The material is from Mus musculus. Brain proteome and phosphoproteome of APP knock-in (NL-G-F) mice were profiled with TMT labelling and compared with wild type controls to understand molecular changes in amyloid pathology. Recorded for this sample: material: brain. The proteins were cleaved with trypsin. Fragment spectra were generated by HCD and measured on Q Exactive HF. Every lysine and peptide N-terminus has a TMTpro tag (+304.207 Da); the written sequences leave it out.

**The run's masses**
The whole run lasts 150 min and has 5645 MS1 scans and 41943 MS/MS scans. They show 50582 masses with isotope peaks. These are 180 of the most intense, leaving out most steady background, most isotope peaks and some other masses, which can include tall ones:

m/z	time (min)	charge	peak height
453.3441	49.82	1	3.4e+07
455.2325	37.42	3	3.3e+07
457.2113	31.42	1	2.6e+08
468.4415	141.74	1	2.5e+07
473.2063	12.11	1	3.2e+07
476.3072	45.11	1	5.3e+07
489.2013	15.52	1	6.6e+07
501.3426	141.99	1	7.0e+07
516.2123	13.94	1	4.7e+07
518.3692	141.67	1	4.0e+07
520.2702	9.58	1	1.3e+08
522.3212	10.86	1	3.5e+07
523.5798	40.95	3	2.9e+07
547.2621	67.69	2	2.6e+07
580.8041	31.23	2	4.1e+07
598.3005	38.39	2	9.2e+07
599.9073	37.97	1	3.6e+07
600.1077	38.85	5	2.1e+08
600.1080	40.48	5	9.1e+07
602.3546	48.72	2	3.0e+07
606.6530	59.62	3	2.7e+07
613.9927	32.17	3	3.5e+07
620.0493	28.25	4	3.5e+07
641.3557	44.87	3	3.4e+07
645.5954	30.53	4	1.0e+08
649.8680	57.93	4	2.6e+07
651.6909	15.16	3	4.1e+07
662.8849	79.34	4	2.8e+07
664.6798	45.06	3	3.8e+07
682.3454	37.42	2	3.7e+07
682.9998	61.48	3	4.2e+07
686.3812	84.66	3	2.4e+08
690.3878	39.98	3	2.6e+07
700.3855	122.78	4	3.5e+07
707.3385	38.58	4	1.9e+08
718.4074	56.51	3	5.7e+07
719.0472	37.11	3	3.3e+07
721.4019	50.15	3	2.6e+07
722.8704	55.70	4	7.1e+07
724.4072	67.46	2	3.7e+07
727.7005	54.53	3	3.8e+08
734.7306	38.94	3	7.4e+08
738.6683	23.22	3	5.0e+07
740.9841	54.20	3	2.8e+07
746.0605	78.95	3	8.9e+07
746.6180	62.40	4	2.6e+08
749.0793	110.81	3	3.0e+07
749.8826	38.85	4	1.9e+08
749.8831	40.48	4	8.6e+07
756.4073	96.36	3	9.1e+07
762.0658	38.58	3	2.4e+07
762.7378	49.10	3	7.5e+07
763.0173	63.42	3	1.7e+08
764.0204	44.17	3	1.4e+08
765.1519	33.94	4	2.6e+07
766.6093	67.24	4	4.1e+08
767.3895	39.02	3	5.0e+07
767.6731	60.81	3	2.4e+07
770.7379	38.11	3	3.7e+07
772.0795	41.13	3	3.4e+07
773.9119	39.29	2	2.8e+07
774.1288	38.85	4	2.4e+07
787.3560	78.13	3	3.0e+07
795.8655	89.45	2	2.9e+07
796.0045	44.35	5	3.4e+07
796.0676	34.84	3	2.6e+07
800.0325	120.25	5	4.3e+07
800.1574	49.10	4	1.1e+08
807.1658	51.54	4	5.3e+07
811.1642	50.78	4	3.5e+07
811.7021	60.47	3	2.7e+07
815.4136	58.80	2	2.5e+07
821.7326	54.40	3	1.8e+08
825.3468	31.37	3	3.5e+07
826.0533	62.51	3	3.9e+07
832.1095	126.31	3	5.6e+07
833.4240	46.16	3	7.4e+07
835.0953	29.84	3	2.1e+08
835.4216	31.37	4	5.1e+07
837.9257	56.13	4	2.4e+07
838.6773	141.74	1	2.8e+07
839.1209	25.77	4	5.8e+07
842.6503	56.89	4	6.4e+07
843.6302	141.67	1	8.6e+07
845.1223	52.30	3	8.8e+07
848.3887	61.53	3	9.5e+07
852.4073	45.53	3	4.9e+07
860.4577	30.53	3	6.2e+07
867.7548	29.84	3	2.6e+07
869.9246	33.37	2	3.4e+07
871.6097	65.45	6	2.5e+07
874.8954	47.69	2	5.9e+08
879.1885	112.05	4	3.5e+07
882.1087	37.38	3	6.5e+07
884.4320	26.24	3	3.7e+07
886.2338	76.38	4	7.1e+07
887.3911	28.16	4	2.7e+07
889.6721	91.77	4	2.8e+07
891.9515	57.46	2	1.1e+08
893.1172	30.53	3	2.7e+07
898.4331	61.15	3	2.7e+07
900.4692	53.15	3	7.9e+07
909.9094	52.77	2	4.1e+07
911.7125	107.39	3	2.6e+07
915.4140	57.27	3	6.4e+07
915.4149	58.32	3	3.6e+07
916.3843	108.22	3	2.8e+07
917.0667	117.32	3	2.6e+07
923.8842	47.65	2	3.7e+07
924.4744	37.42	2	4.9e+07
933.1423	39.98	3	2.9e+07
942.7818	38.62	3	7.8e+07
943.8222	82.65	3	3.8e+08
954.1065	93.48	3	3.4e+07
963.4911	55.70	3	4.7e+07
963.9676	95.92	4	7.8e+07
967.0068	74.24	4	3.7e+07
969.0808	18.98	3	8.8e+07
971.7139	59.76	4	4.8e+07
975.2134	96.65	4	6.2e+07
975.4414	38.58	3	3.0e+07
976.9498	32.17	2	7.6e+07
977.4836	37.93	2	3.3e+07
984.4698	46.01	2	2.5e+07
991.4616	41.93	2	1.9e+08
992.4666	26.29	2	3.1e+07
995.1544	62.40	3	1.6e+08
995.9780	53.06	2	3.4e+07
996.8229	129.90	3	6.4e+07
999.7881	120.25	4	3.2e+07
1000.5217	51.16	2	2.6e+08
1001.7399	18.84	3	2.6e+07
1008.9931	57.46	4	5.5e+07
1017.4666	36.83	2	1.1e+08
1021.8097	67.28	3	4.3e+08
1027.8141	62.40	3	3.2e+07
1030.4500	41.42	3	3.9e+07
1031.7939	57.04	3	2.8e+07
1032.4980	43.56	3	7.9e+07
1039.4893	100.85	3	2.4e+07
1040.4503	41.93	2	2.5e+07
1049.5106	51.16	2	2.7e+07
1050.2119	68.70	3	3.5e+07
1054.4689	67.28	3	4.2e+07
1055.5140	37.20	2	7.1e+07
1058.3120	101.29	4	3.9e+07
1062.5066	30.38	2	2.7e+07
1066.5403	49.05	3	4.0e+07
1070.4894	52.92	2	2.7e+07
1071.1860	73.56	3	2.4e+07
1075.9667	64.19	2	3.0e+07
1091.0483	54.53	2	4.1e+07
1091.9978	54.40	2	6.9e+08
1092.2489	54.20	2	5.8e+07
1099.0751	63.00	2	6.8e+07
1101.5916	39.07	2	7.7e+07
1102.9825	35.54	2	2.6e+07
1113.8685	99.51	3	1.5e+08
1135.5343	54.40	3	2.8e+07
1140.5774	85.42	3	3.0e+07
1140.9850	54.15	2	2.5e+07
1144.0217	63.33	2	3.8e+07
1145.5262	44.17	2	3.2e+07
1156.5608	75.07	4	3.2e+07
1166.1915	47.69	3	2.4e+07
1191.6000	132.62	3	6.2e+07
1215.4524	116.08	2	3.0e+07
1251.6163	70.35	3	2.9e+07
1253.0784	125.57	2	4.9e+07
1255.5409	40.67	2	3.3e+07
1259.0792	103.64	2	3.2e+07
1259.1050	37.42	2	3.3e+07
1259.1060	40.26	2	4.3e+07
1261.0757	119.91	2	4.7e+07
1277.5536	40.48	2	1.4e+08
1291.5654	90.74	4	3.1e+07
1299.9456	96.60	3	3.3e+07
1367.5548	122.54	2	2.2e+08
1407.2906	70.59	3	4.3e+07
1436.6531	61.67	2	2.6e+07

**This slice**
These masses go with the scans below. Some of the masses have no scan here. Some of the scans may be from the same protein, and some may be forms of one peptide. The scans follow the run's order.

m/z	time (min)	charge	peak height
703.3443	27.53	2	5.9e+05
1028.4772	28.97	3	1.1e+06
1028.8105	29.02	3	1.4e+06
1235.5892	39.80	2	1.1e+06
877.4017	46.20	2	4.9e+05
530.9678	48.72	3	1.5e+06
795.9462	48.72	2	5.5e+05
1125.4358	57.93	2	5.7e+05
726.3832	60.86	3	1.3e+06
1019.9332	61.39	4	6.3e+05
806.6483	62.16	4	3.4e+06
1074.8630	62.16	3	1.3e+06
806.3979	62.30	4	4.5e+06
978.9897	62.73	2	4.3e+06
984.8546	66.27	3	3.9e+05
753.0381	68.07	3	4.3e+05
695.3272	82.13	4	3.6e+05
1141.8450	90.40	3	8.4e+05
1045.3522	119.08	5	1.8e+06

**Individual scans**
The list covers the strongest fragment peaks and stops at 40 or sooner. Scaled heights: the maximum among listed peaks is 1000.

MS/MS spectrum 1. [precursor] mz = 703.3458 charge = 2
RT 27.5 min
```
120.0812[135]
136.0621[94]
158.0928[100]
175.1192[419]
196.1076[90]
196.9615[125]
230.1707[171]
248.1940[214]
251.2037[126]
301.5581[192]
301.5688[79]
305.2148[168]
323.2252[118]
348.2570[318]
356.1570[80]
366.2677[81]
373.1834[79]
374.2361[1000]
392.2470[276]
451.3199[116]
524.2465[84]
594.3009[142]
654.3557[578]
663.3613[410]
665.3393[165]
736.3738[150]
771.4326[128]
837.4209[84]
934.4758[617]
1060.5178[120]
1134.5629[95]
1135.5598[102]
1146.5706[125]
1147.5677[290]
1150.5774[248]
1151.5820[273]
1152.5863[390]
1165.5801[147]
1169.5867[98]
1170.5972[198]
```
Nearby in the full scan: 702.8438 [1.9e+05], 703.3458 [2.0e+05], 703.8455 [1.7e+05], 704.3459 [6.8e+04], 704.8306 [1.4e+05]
Peak identities: 934.4758 is y9, 654.3557 is precursor-H3PO4^2, 175.1192 is y1, 305.2148 is cleaved tag, 665.3393 is y6, 736.3738 is y7, 594.3009 is y5, 120.0812 is F immonium, 771.4326 is b6-H3PO4, 158.0928 is y1-NH3, 837.4209 is y8, 373.1834 is y3-NH3
Assignment: S(+79.97)PTAAGFSQR
How sure: 0.99
Source protein: C-Jun-amino-terminal kinase-interacting protein 3 (Mapk8ip3, Q9ESN9)

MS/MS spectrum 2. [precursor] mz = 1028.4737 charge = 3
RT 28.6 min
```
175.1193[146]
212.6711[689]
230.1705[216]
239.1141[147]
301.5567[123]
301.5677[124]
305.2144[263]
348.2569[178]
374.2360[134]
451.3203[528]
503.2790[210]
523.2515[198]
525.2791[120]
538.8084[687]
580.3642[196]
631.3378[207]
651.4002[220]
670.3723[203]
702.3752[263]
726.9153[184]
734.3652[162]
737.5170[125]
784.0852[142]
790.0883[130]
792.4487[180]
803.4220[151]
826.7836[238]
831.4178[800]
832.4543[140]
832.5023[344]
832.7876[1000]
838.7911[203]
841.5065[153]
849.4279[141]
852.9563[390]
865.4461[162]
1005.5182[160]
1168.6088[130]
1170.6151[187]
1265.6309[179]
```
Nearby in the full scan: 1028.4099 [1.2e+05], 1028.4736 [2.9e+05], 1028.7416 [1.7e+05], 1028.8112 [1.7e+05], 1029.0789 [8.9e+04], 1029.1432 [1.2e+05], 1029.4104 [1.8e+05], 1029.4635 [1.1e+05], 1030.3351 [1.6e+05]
Peak identities: 831.4178 is b5-H3PO4, 451.3203 is y1, 305.2144 is cleaved tag, 702.3752 is b4-H3PO4, 651.4002 is y3, 503.2790 is b2-H3PO4, 631.3378 is b3-H3PO4, 523.2515 is internal PPAAAD, 580.3642 is y2, 1265.6309 is y9, 1005.5182 is y6-NH3
Assignment: S(+79.97)EQAEPPAAADTHEAGDQNEAEK
How sure: 0.90
Source protein: Na(+)/H(+) exchange regulatory cofactor NHE-RF1 (Nherf1, P70441)

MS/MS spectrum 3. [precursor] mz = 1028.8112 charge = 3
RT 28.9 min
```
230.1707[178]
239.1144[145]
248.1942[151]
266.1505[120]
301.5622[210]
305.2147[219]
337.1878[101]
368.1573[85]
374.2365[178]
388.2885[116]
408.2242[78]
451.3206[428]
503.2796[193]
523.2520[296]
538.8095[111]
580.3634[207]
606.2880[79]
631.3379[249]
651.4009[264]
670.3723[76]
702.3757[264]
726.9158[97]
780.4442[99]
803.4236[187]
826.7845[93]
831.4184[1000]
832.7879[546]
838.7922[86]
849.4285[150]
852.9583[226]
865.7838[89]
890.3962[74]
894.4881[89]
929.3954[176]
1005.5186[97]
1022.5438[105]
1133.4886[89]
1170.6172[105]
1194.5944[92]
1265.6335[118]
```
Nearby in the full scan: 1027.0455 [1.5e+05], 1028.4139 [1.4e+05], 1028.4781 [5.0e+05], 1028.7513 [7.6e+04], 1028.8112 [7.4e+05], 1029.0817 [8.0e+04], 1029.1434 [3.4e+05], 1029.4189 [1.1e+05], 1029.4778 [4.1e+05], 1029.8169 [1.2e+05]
Peak identities: 831.4184 is b5-H3PO4, 451.3206 is y1, 523.2520 is internal PPAAAD, 651.4009 is y3, 702.3757 is b4-H3PO4, 631.3379 is b3-H3PO4, 305.2147 is cleaved tag, 580.3634 is y2, 503.2796 is b2-H3PO4, 929.3954 is b5, 239.1144 is internal TH, 266.1505 is internal PPA, 1265.6335 is y9, 1022.5438 is y6, 337.1878 is internal PPAA, 780.4442 is y4, 1005.5186 is y6-NH3, 1194.5944 is y8, 894.4881 is y5, 368.1573 is internal THE, 408.2242 is internal PPAAA
Assignment: S(+79.97)EQAEPPAAADTHEAGDQNEAEK at M+1
How sure: 0.99
Source protein: Na(+)/H(+) exchange regulatory cofactor NHE-RF1 (Nherf1, P70441)

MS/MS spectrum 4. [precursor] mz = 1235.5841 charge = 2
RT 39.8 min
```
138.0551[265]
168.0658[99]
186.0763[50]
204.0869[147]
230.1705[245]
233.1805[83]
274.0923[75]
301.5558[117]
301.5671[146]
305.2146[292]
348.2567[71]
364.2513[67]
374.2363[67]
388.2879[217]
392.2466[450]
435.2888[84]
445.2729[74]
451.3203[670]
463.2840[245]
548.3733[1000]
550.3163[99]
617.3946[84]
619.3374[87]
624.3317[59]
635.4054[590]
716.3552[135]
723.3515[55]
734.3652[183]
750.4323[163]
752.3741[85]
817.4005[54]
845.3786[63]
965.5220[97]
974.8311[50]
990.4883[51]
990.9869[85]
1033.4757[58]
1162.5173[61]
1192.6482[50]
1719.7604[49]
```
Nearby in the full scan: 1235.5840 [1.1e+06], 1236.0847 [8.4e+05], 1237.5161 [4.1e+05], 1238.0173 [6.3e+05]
Peak identities: 548.3733 is y2, 451.3203 is y1, 635.4054 is y3, 392.2466 is b1, 305.2146 is cleaved tag, 463.2840 is b2, 734.3652 is b5-H2O, 750.4323 is y4, 550.3163 is b3, 965.5220 is y6, 619.3374 is b4-H2O, 752.3741 is b5, 617.3946 is y3-H2O, 435.2888 is a2, 445.2729 is b2-H2O, 364.2513 is a1, 1192.6482 is y8
Assignment: SASSDT(+79.97)SEELNSQDSPK
How sure: 0.55
Also possible: SASSDTS(+79.97)EELNSQDSPK (0.30); SASS(+79.97)DTSEELNSQDSPK (0.10)
Positional isomers that this scan does not fully resolve.
Source protein: Na(+)/H(+) exchange regulatory cofactor NHE-RF1 (Nherf1, P70441)

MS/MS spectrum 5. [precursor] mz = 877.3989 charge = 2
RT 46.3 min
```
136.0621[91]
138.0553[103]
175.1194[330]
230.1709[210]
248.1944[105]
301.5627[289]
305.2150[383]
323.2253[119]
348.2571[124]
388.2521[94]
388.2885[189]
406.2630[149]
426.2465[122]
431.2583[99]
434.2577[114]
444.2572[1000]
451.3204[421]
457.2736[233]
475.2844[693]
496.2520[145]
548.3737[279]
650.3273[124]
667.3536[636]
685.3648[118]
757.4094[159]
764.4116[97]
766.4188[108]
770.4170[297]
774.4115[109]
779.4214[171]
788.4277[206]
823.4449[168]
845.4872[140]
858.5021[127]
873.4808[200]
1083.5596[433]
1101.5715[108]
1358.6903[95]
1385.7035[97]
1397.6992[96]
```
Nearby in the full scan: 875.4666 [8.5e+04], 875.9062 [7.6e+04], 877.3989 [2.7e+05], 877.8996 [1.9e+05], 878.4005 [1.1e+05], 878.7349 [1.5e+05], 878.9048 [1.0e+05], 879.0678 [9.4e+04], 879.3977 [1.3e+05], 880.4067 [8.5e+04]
Peak identities: 444.2572 is y4, 475.2844 is b2-H3PO4, 667.3536 is y7-H3PO4, 1083.5596 is y11-H3PO4, 305.2150 is cleaved tag, 175.1194 is y1, 823.4449 is y9-H3PO4, 406.2630 is b1, 426.2465 is y4-H2O, 766.4188 is y8-H3PO4
Assignment: TS(+79.97)PYGVPGS(+79.97)PATR
How sure: 0.95
Source protein: Potassium/sodium hyperpolarization-activated cyclic nucleotide-gated channel 2 (Hcn2, O88703)

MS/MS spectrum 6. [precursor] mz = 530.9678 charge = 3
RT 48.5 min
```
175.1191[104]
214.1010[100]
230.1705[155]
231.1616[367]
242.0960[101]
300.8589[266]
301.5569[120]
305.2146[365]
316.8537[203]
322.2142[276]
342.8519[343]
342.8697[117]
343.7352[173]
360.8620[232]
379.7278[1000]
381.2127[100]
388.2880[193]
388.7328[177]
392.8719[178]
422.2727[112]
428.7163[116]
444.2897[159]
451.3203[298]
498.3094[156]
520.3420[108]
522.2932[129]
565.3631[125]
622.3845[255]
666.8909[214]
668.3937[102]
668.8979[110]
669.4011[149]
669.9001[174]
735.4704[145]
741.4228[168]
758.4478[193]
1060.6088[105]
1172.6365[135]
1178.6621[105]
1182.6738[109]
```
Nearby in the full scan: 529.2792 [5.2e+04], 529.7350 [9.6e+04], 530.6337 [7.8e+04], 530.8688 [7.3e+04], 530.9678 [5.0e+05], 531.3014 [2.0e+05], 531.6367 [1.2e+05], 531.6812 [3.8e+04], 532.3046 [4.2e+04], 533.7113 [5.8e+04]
Peak identities: 379.7278 is b4-H3PO4^2, 231.1616 is b1^2, 305.2146 is cleaved tag, 451.3203 is y1, 322.2142 is b3-H3PO4^2, 622.3845 is y3, 758.4478 is b4-H3PO4, 498.3094 is precursor-H3PO4^3, 735.4704 is y4, 565.3631 is y2, 428.7163 is b4^2
Assignment: RIS(+79.97)DLGNK
How sure: 0.98
Source protein: WD repeat-containing protein 47 (Wdr47, Q8CGF6)

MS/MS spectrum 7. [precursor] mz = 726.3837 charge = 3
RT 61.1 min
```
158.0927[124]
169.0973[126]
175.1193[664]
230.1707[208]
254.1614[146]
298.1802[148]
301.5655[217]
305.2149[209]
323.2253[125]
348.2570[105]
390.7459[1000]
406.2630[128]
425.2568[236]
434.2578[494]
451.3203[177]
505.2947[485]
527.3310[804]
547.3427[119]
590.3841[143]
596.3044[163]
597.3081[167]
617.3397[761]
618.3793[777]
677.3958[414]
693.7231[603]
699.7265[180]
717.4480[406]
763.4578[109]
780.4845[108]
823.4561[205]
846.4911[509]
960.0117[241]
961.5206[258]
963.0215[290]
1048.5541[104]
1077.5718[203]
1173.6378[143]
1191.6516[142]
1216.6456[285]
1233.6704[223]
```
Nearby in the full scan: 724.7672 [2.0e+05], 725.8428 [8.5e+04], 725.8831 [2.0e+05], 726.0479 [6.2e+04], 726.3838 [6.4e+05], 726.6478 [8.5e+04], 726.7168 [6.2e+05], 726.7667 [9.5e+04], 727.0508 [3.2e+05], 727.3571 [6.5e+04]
Peak identities: 390.7459 is y7^2, 527.3310 is y5, 618.3793 is b3, 617.3397 is y12-H3PO4^2, 175.1193 is y1, 693.7231 is precursor-H3PO4^3, 846.4911 is b5, 434.2578 is b1, 505.2947 is b2, 717.4480 is b4, 425.2568 is y8-H3PO4^2, 1233.6704 is y12-H3PO4, 305.2149 is cleaved tag, 823.4561 is y16-H3PO4^2, 254.1614 is internal PR, 590.3841 is a3, 406.2630 is a1, 169.0973 is internal PA, 158.0927 is y1-NH3, 763.4578 is y7-NH3, 780.4845 is y7
Assignment: EALVEPASES(+79.97)PRPALAR
How sure: 0.99
Source protein: Na(+)/H(+) exchange regulatory cofactor NHE-RF1 (Nherf1, P70441)

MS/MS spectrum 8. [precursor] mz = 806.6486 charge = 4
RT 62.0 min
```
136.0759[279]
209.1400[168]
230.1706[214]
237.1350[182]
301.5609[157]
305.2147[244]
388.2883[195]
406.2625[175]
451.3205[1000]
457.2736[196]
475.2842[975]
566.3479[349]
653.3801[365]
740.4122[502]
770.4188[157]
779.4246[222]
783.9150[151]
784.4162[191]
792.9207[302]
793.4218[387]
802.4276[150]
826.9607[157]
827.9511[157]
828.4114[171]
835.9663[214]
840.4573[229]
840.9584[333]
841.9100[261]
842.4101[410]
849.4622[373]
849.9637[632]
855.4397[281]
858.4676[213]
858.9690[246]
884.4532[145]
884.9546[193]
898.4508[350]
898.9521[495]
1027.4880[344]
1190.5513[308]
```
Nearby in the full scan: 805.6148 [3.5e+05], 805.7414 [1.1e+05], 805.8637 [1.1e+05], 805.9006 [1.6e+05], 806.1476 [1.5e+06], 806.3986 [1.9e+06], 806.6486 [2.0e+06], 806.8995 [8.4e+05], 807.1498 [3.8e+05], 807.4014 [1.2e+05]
Peak identities: 451.3205 is y1, 475.2842 is b2-H3PO4, 849.9637 is b15-H3PO4^2 13C, 740.4122 is y4, 898.9521 is b15^2 13C, 842.4101 is b14^2 13C, 793.4218 is b14-H3PO4^2 13C, 849.4622 is b15-H3PO4^2, 653.3801 is y3, 898.4508 is b15^2, 566.3479 is y2, 1027.4880 is y7, 1190.5513 is y8, 792.9207 is b14-H3PO4^2, 855.4397 is y5, 136.0759 is Y immonium, 841.9100 is b14^2, 305.2147 is cleaved tag, 237.1350 is internal HV, 406.2625 is b1, 209.1400 is internal HV-CO
Assignment: TS(+79.97)PTSGEGTRPGGIIHVYGDDSSDK at M+2
How sure: 0.85
Source protein: C-Jun-amino-terminal kinase-interacting protein 3 (Mapk8ip3, Q9ESN9)

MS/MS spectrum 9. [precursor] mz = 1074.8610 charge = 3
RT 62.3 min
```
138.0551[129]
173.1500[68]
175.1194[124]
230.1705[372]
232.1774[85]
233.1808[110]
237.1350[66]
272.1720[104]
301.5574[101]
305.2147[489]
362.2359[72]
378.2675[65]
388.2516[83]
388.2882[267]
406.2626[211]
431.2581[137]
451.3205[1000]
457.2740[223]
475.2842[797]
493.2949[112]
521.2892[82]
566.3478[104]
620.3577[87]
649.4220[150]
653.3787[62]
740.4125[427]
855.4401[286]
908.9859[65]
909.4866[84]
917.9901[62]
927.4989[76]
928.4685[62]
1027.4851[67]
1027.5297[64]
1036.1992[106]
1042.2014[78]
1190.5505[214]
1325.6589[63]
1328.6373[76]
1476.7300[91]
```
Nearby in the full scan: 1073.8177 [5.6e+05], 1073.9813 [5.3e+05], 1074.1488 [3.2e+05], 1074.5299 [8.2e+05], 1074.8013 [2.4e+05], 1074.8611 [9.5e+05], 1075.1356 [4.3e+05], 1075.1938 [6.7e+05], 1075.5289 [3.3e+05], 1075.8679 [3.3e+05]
Peak identities: 451.3205 is y1, 475.2842 is b2-H2O, 305.2147 is cleaved tag, 740.4125 is y4, 855.4401 is y5, 1190.5505 is y8, 406.2626 is b1, 493.2949 is b2, 566.3478 is y2, 1027.4851 is y7, 237.1350 is internal HV, 378.2675 is a1, 917.9901 is b16-H3PO4^2, 653.3787 is y3
Assignment: TSPT(+79.97)SGEGTRPGGIIHVYGDDSSDK at M+1
How sure: 0.35
Also possible: TSPTS(+79.97)GEGTRPGGIIHVYGDDSSDK at M+1 (0.25); TS(+79.97)PTSGEGTRPGGIIHVYGDDSSDK at M+1 (0.25)
Positional isomers that this scan does not fully resolve.
Source protein: C-Jun-amino-terminal kinase-interacting protein 3 (Mapk8ip3, Q9ESN9)

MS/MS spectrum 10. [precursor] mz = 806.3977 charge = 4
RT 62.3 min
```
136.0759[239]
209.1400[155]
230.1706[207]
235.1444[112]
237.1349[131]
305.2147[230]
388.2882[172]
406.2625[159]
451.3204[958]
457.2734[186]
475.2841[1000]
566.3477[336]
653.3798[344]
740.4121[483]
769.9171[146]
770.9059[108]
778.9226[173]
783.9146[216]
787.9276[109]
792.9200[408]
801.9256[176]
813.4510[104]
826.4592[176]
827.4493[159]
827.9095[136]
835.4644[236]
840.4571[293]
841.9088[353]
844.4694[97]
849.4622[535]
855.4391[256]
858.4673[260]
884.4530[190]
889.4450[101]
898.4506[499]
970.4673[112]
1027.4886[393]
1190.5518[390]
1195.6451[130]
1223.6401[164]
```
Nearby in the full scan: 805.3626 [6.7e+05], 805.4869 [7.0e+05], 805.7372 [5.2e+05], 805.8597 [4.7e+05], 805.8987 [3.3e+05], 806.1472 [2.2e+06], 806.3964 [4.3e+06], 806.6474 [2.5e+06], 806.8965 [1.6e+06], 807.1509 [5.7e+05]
Peak identities: 475.2841 is b2-H3PO4, 451.3204 is y1, 849.4622 is b15-H3PO4^2, 898.4506 is b15^2, 740.4121 is y4, 792.9200 is b14-H3PO4^2, 1027.4886 is y7, 1190.5518 is y8, 841.9088 is b14^2, 653.3798 is y3, 566.3477 is y2, 855.4391 is y5, 136.0759 is Y immonium, 305.2147 is cleaved tag, 406.2625 is b1, 209.1400 is internal HV-CO, 237.1349 is internal HV, 970.4673 is y6, 889.4450 is b15-H2O^2
Assignment: TS(+79.97)PTSGEGTRPGGIIHVYGDDSSDK at M+1
How sure: 0.90
Source protein: C-Jun-amino-terminal kinase-interacting protein 3 (Mapk8ip3, Q9ESN9)

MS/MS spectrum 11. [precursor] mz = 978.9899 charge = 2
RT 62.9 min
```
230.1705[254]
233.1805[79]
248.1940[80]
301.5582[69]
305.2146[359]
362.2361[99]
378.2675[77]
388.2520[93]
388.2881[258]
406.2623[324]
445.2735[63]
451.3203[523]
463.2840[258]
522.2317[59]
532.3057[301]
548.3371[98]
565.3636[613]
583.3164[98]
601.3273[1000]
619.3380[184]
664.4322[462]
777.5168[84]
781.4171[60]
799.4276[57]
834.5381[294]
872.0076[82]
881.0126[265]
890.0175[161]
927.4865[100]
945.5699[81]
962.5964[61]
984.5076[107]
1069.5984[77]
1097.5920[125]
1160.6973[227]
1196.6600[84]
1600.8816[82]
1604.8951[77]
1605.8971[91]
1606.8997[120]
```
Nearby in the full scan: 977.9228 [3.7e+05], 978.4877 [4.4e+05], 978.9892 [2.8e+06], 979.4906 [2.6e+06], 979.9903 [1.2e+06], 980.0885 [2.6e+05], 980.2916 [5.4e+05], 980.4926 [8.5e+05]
Peak identities: 565.3636 is y2, 451.3203 is y1, 664.4322 is y3, 305.2146 is cleaved tag, 406.2623 is b1, 532.3057 is b3-H3PO4, 834.5381 is y5, 463.2840 is b2, 1160.6973 is y8, 548.3371 is y2-NH3, 777.5168 is y4, 945.5699 is y6-NH3, 378.2675 is a1, 445.2735 is b2-H2O, 962.5964 is y6
Assignment: TGS(+79.97)S(+79.97)PTQGIVNK
How sure: 0.85
Also possible: TGS(+79.97)SPT(+79.97)QGIVNK (0.10)
Positional isomers that this scan does not fully resolve.
Source protein: C-Jun-amino-terminal kinase-interacting protein 3 (Mapk8ip3, Q9ESN9)

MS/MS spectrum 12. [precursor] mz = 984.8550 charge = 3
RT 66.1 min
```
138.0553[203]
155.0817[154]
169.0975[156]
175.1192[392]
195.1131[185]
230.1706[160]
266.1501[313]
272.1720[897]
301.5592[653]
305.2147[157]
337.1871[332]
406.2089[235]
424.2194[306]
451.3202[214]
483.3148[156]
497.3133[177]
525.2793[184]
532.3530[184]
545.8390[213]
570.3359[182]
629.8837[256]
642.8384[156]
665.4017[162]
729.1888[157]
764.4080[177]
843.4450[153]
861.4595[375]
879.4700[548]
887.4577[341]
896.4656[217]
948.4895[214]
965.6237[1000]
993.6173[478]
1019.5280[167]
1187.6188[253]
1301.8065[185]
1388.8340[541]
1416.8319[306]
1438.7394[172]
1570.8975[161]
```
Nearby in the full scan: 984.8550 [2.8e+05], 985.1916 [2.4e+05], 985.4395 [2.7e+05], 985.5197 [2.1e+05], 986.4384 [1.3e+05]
Peak identities: 965.6237 is a7, 272.1720 is y2, 1388.8340 is a12, 993.6173 is b7, 175.1192 is y1, 861.4595 is y9-H3PO4, 337.1871 is internal PPAA, 266.1501 is internal APP, 424.2194 is internal PPAAS, 1416.8319 is b12, 629.8837 is b10^2, 1187.6188 is y13-H3PO4, 948.4895 is y10-H3PO4, 545.8390 is b8^2, 195.1131 is internal PP, 532.3530 is b2, 525.2793 is y5-H3PO4, 497.3133 is b7^2, 764.4080 is y8-H3PO4, 1438.7394 is y16-H3PO4, 1019.5280 is y11-H3PO4, 665.4017 is b11^2, 1570.8975 is b14, 305.2147 is cleaved tag, 642.8384 is y14-H3PO4^2, 169.0975 is internal AP, 155.0817 is internal PG
Assignment: RAPPGPLPPAASPGPPAASPPAAPSS(+79.97)PR
How sure: 0.85
Also possible: RAPPGPLPPAASPGPPAASPPAAPS(+79.97)SPR (0.15)
Positional isomers that this scan does not fully resolve.
Source protein: Potassium/sodium hyperpolarization-activated cyclic nucleotide-gated channel 2 (Hcn2, O88703)

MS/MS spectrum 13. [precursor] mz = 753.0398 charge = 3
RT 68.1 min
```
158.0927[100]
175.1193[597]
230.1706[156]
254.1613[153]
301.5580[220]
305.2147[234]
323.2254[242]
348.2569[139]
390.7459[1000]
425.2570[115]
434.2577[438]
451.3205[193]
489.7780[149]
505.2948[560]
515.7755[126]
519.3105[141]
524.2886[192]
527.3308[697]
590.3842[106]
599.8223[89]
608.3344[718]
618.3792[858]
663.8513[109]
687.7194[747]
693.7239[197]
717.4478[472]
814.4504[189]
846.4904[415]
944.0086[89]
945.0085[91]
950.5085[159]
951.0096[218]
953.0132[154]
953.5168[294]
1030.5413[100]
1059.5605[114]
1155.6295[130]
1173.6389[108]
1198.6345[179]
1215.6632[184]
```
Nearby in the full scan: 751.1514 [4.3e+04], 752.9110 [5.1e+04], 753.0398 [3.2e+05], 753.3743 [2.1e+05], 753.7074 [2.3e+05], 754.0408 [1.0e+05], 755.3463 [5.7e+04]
Against scan 7, this peptide measures about 79.97 Da heavier. Recurring here: scan 7's b1, b2, b3, b4, b5, y1, y5 and y7^2.
Peak identities: 390.7459 is y7^2, 618.3792 is b3, 527.3308 is y5, 175.1193 is y1, 505.2948 is b2, 717.4478 is b4, 434.2577 is b1, 846.4904 is b5, 305.2147 is cleaved tag, 254.1613 is internal PR, 489.7780 is y9-H3PO4^2, 425.2570 is y8-H3PO4^2, 590.3842 is a3, 158.0927 is y1-NH3
Assignment: EALVEPAS(+79.97)ES(+79.97)PRPALAR
How sure: 0.99
Source protein: Na(+)/H(+) exchange regulatory cofactor NHE-RF1 (Nherf1, P70441)

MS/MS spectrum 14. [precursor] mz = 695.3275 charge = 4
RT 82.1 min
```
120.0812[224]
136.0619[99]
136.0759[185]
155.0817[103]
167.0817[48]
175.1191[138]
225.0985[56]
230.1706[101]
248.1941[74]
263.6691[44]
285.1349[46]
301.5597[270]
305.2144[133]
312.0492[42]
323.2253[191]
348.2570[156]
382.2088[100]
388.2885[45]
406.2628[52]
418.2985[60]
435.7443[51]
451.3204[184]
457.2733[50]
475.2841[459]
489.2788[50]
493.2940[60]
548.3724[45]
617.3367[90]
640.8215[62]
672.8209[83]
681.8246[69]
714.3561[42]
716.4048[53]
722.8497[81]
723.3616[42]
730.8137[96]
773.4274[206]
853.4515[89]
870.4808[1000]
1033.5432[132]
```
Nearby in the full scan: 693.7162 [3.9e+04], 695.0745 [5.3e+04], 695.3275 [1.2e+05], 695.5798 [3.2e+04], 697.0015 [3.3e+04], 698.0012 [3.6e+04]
Peak identities: 870.4808 is y8, 475.2841 is b2-H2O, 120.0812 is F immonium, 773.4274 is y7, 136.0759 is Y immonium, 175.1191 is y1, 305.2144 is cleaved tag, 1033.5432 is y9, 155.0817 is internal PG, 382.2088 is internal PGVQ, 730.8137 is b10^2, 617.3367 is y5, 853.4515 is y8-NH3, 681.8246 is b10-H3PO4^2, 493.2940 is b2, 225.0985 is internal SH, 716.4048 is y6, 406.2628 is b1, 435.7443 is y8^2, 489.2788 is y4, 285.1349 is internal FH
Assignment: TSPM(+15.99)SHS(+79.97)FANFHYPGVQNLSR at M+1
How sure: 0.45
Also possible: TSPM(+15.99)S(+79.97)HSFANFHYPGVQNLSR at M+1 (0.35); TS(+79.97)PM(+15.99)SHSFANFHYPGVQNLSR at M+1 (0.20)
Positional isomers that this scan does not fully resolve.
Source protein: WD repeat-containing protein 47 (Wdr47, Q8CGF6)

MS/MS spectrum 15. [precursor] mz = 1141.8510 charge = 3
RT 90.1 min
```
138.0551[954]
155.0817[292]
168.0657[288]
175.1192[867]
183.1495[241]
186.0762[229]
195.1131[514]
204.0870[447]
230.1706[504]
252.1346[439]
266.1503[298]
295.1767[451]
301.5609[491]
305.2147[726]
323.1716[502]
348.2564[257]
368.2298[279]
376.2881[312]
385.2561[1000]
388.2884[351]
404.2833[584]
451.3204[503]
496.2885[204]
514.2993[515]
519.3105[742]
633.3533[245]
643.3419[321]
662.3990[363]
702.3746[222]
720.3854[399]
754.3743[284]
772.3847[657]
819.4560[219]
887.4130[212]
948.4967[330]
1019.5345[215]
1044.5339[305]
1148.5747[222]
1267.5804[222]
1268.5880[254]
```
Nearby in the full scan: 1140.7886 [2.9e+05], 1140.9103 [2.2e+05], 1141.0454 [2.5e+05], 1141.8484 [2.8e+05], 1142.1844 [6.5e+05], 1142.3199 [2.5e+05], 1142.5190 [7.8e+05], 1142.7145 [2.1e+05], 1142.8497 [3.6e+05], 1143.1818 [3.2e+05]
Peak identities: 385.2561 is y3, 175.1192 is y1, 519.3105 is b2, 305.2147 is cleaved tag, 772.3847 is y6, 404.2833 is b1, 514.2993 is y4, 720.3854 is b4, 948.4967 is b6, 643.3419 is y5, 376.2881 is a1, 754.3743 is y6-H2O, 368.2298 is y3-NH3, 633.3533 is b3, 1148.5747 is b8, 702.3746 is b4-H2O, 819.4560 is b5, 1019.5345 is b7, 887.4130 is y7, 496.2885 is y4-H2O
Assignment: VDNSVEAEVNS(+79.97)KS(+79.97)S(+79.97)LEDEEEPIR
How sure: 0.85
Source protein: G-protein coupled receptor-associated sorting protein 1 (Gprasp1, Q5U4C1)

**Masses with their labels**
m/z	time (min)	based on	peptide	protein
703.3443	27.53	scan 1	S(+79.97)PTAAGFSQR	Mapk8ip3
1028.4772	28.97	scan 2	S(+79.97)EQAEPPAAADTHEAGDQNEAEK	Nherf1
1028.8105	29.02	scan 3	S(+79.97)EQAEPPAAADTHEAGDQNEAEK at M+1	Nherf1
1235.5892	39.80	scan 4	SASSDT(+79.97)SEELNSQDSPK (site uncertain)	Nherf1
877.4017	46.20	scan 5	TS(+79.97)PYGVPGS(+79.97)PATR	Hcn2
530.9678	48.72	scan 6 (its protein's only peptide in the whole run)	RIS(+79.97)DLGNK	Wdr47 (rests on one peptide)
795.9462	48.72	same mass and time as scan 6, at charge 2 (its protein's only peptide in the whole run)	RIS(+79.97)DLGNK	Wdr47 (rests on one peptide)
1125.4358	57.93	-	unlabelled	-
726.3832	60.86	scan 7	EALVEPASES(+79.97)PRPALAR	Nherf1
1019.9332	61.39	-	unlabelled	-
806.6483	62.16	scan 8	TS(+79.97)PTSGEGTRPGGIIHVYGDDSSDK at M+2	Mapk8ip3
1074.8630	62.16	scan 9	TSPT(+79.97)SGEGTRPGGIIHVYGDDSSDK at M+1 (site uncertain)	Mapk8ip3
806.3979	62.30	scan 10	TS(+79.97)PTSGEGTRPGGIIHVYGDDSSDK at M+1	Mapk8ip3
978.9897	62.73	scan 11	TGS(+79.97)S(+79.97)PTQGIVNK (site uncertain)	Mapk8ip3
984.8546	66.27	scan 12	RAPPGPLPPAASPGPPAASPPAAPSS(+79.97)PR (site uncertain)	Hcn2
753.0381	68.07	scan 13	EALVEPAS(+79.97)ES(+79.97)PRPALAR	Nherf1
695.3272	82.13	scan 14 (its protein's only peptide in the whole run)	TSPM(+15.99)SHS(+79.97)FANFHYPGVQNLSR at M+1 (site uncertain)	Wdr47 (rests on one peptide)
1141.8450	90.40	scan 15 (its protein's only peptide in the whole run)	VDNSVEAEVNS(+79.97)KS(+79.97)S(+79.97)LEDEEEPIR	Gprasp1 (rests on one peptide)
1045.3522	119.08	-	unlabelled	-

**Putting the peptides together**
- Scans 1, 8, 9, 10 and 11: 3 peptides of C-Jun-amino-terminal kinase-interacting protein 3 (Mapk8ip3, Q9ESN9). These scans cover residues 363-374, 603-612 and 1191-1215 of its 1337 residues.
- Scans 2, 3, 4, 7 and 13: 3 peptides of Na(+)/H(+) exchange regulatory cofactor NHE-RF1 (Nherf1, P70441). These scans cover residues 117-139 and 266-299 of its 355 residues.
- Scans 5 and 12: 2 peptides of Potassium/sodium hyperpolarization-activated cyclic nucleotide-gated channel 2 (Hcn2, O88703). These scans cover residues 732-759 and 763-775 of its 863 residues.
- Scans 6 and 14: 2 peptides of WD repeat-containing protein 47 (Wdr47, Q8CGF6). These scans cover residues 330-358 of its 920 residues.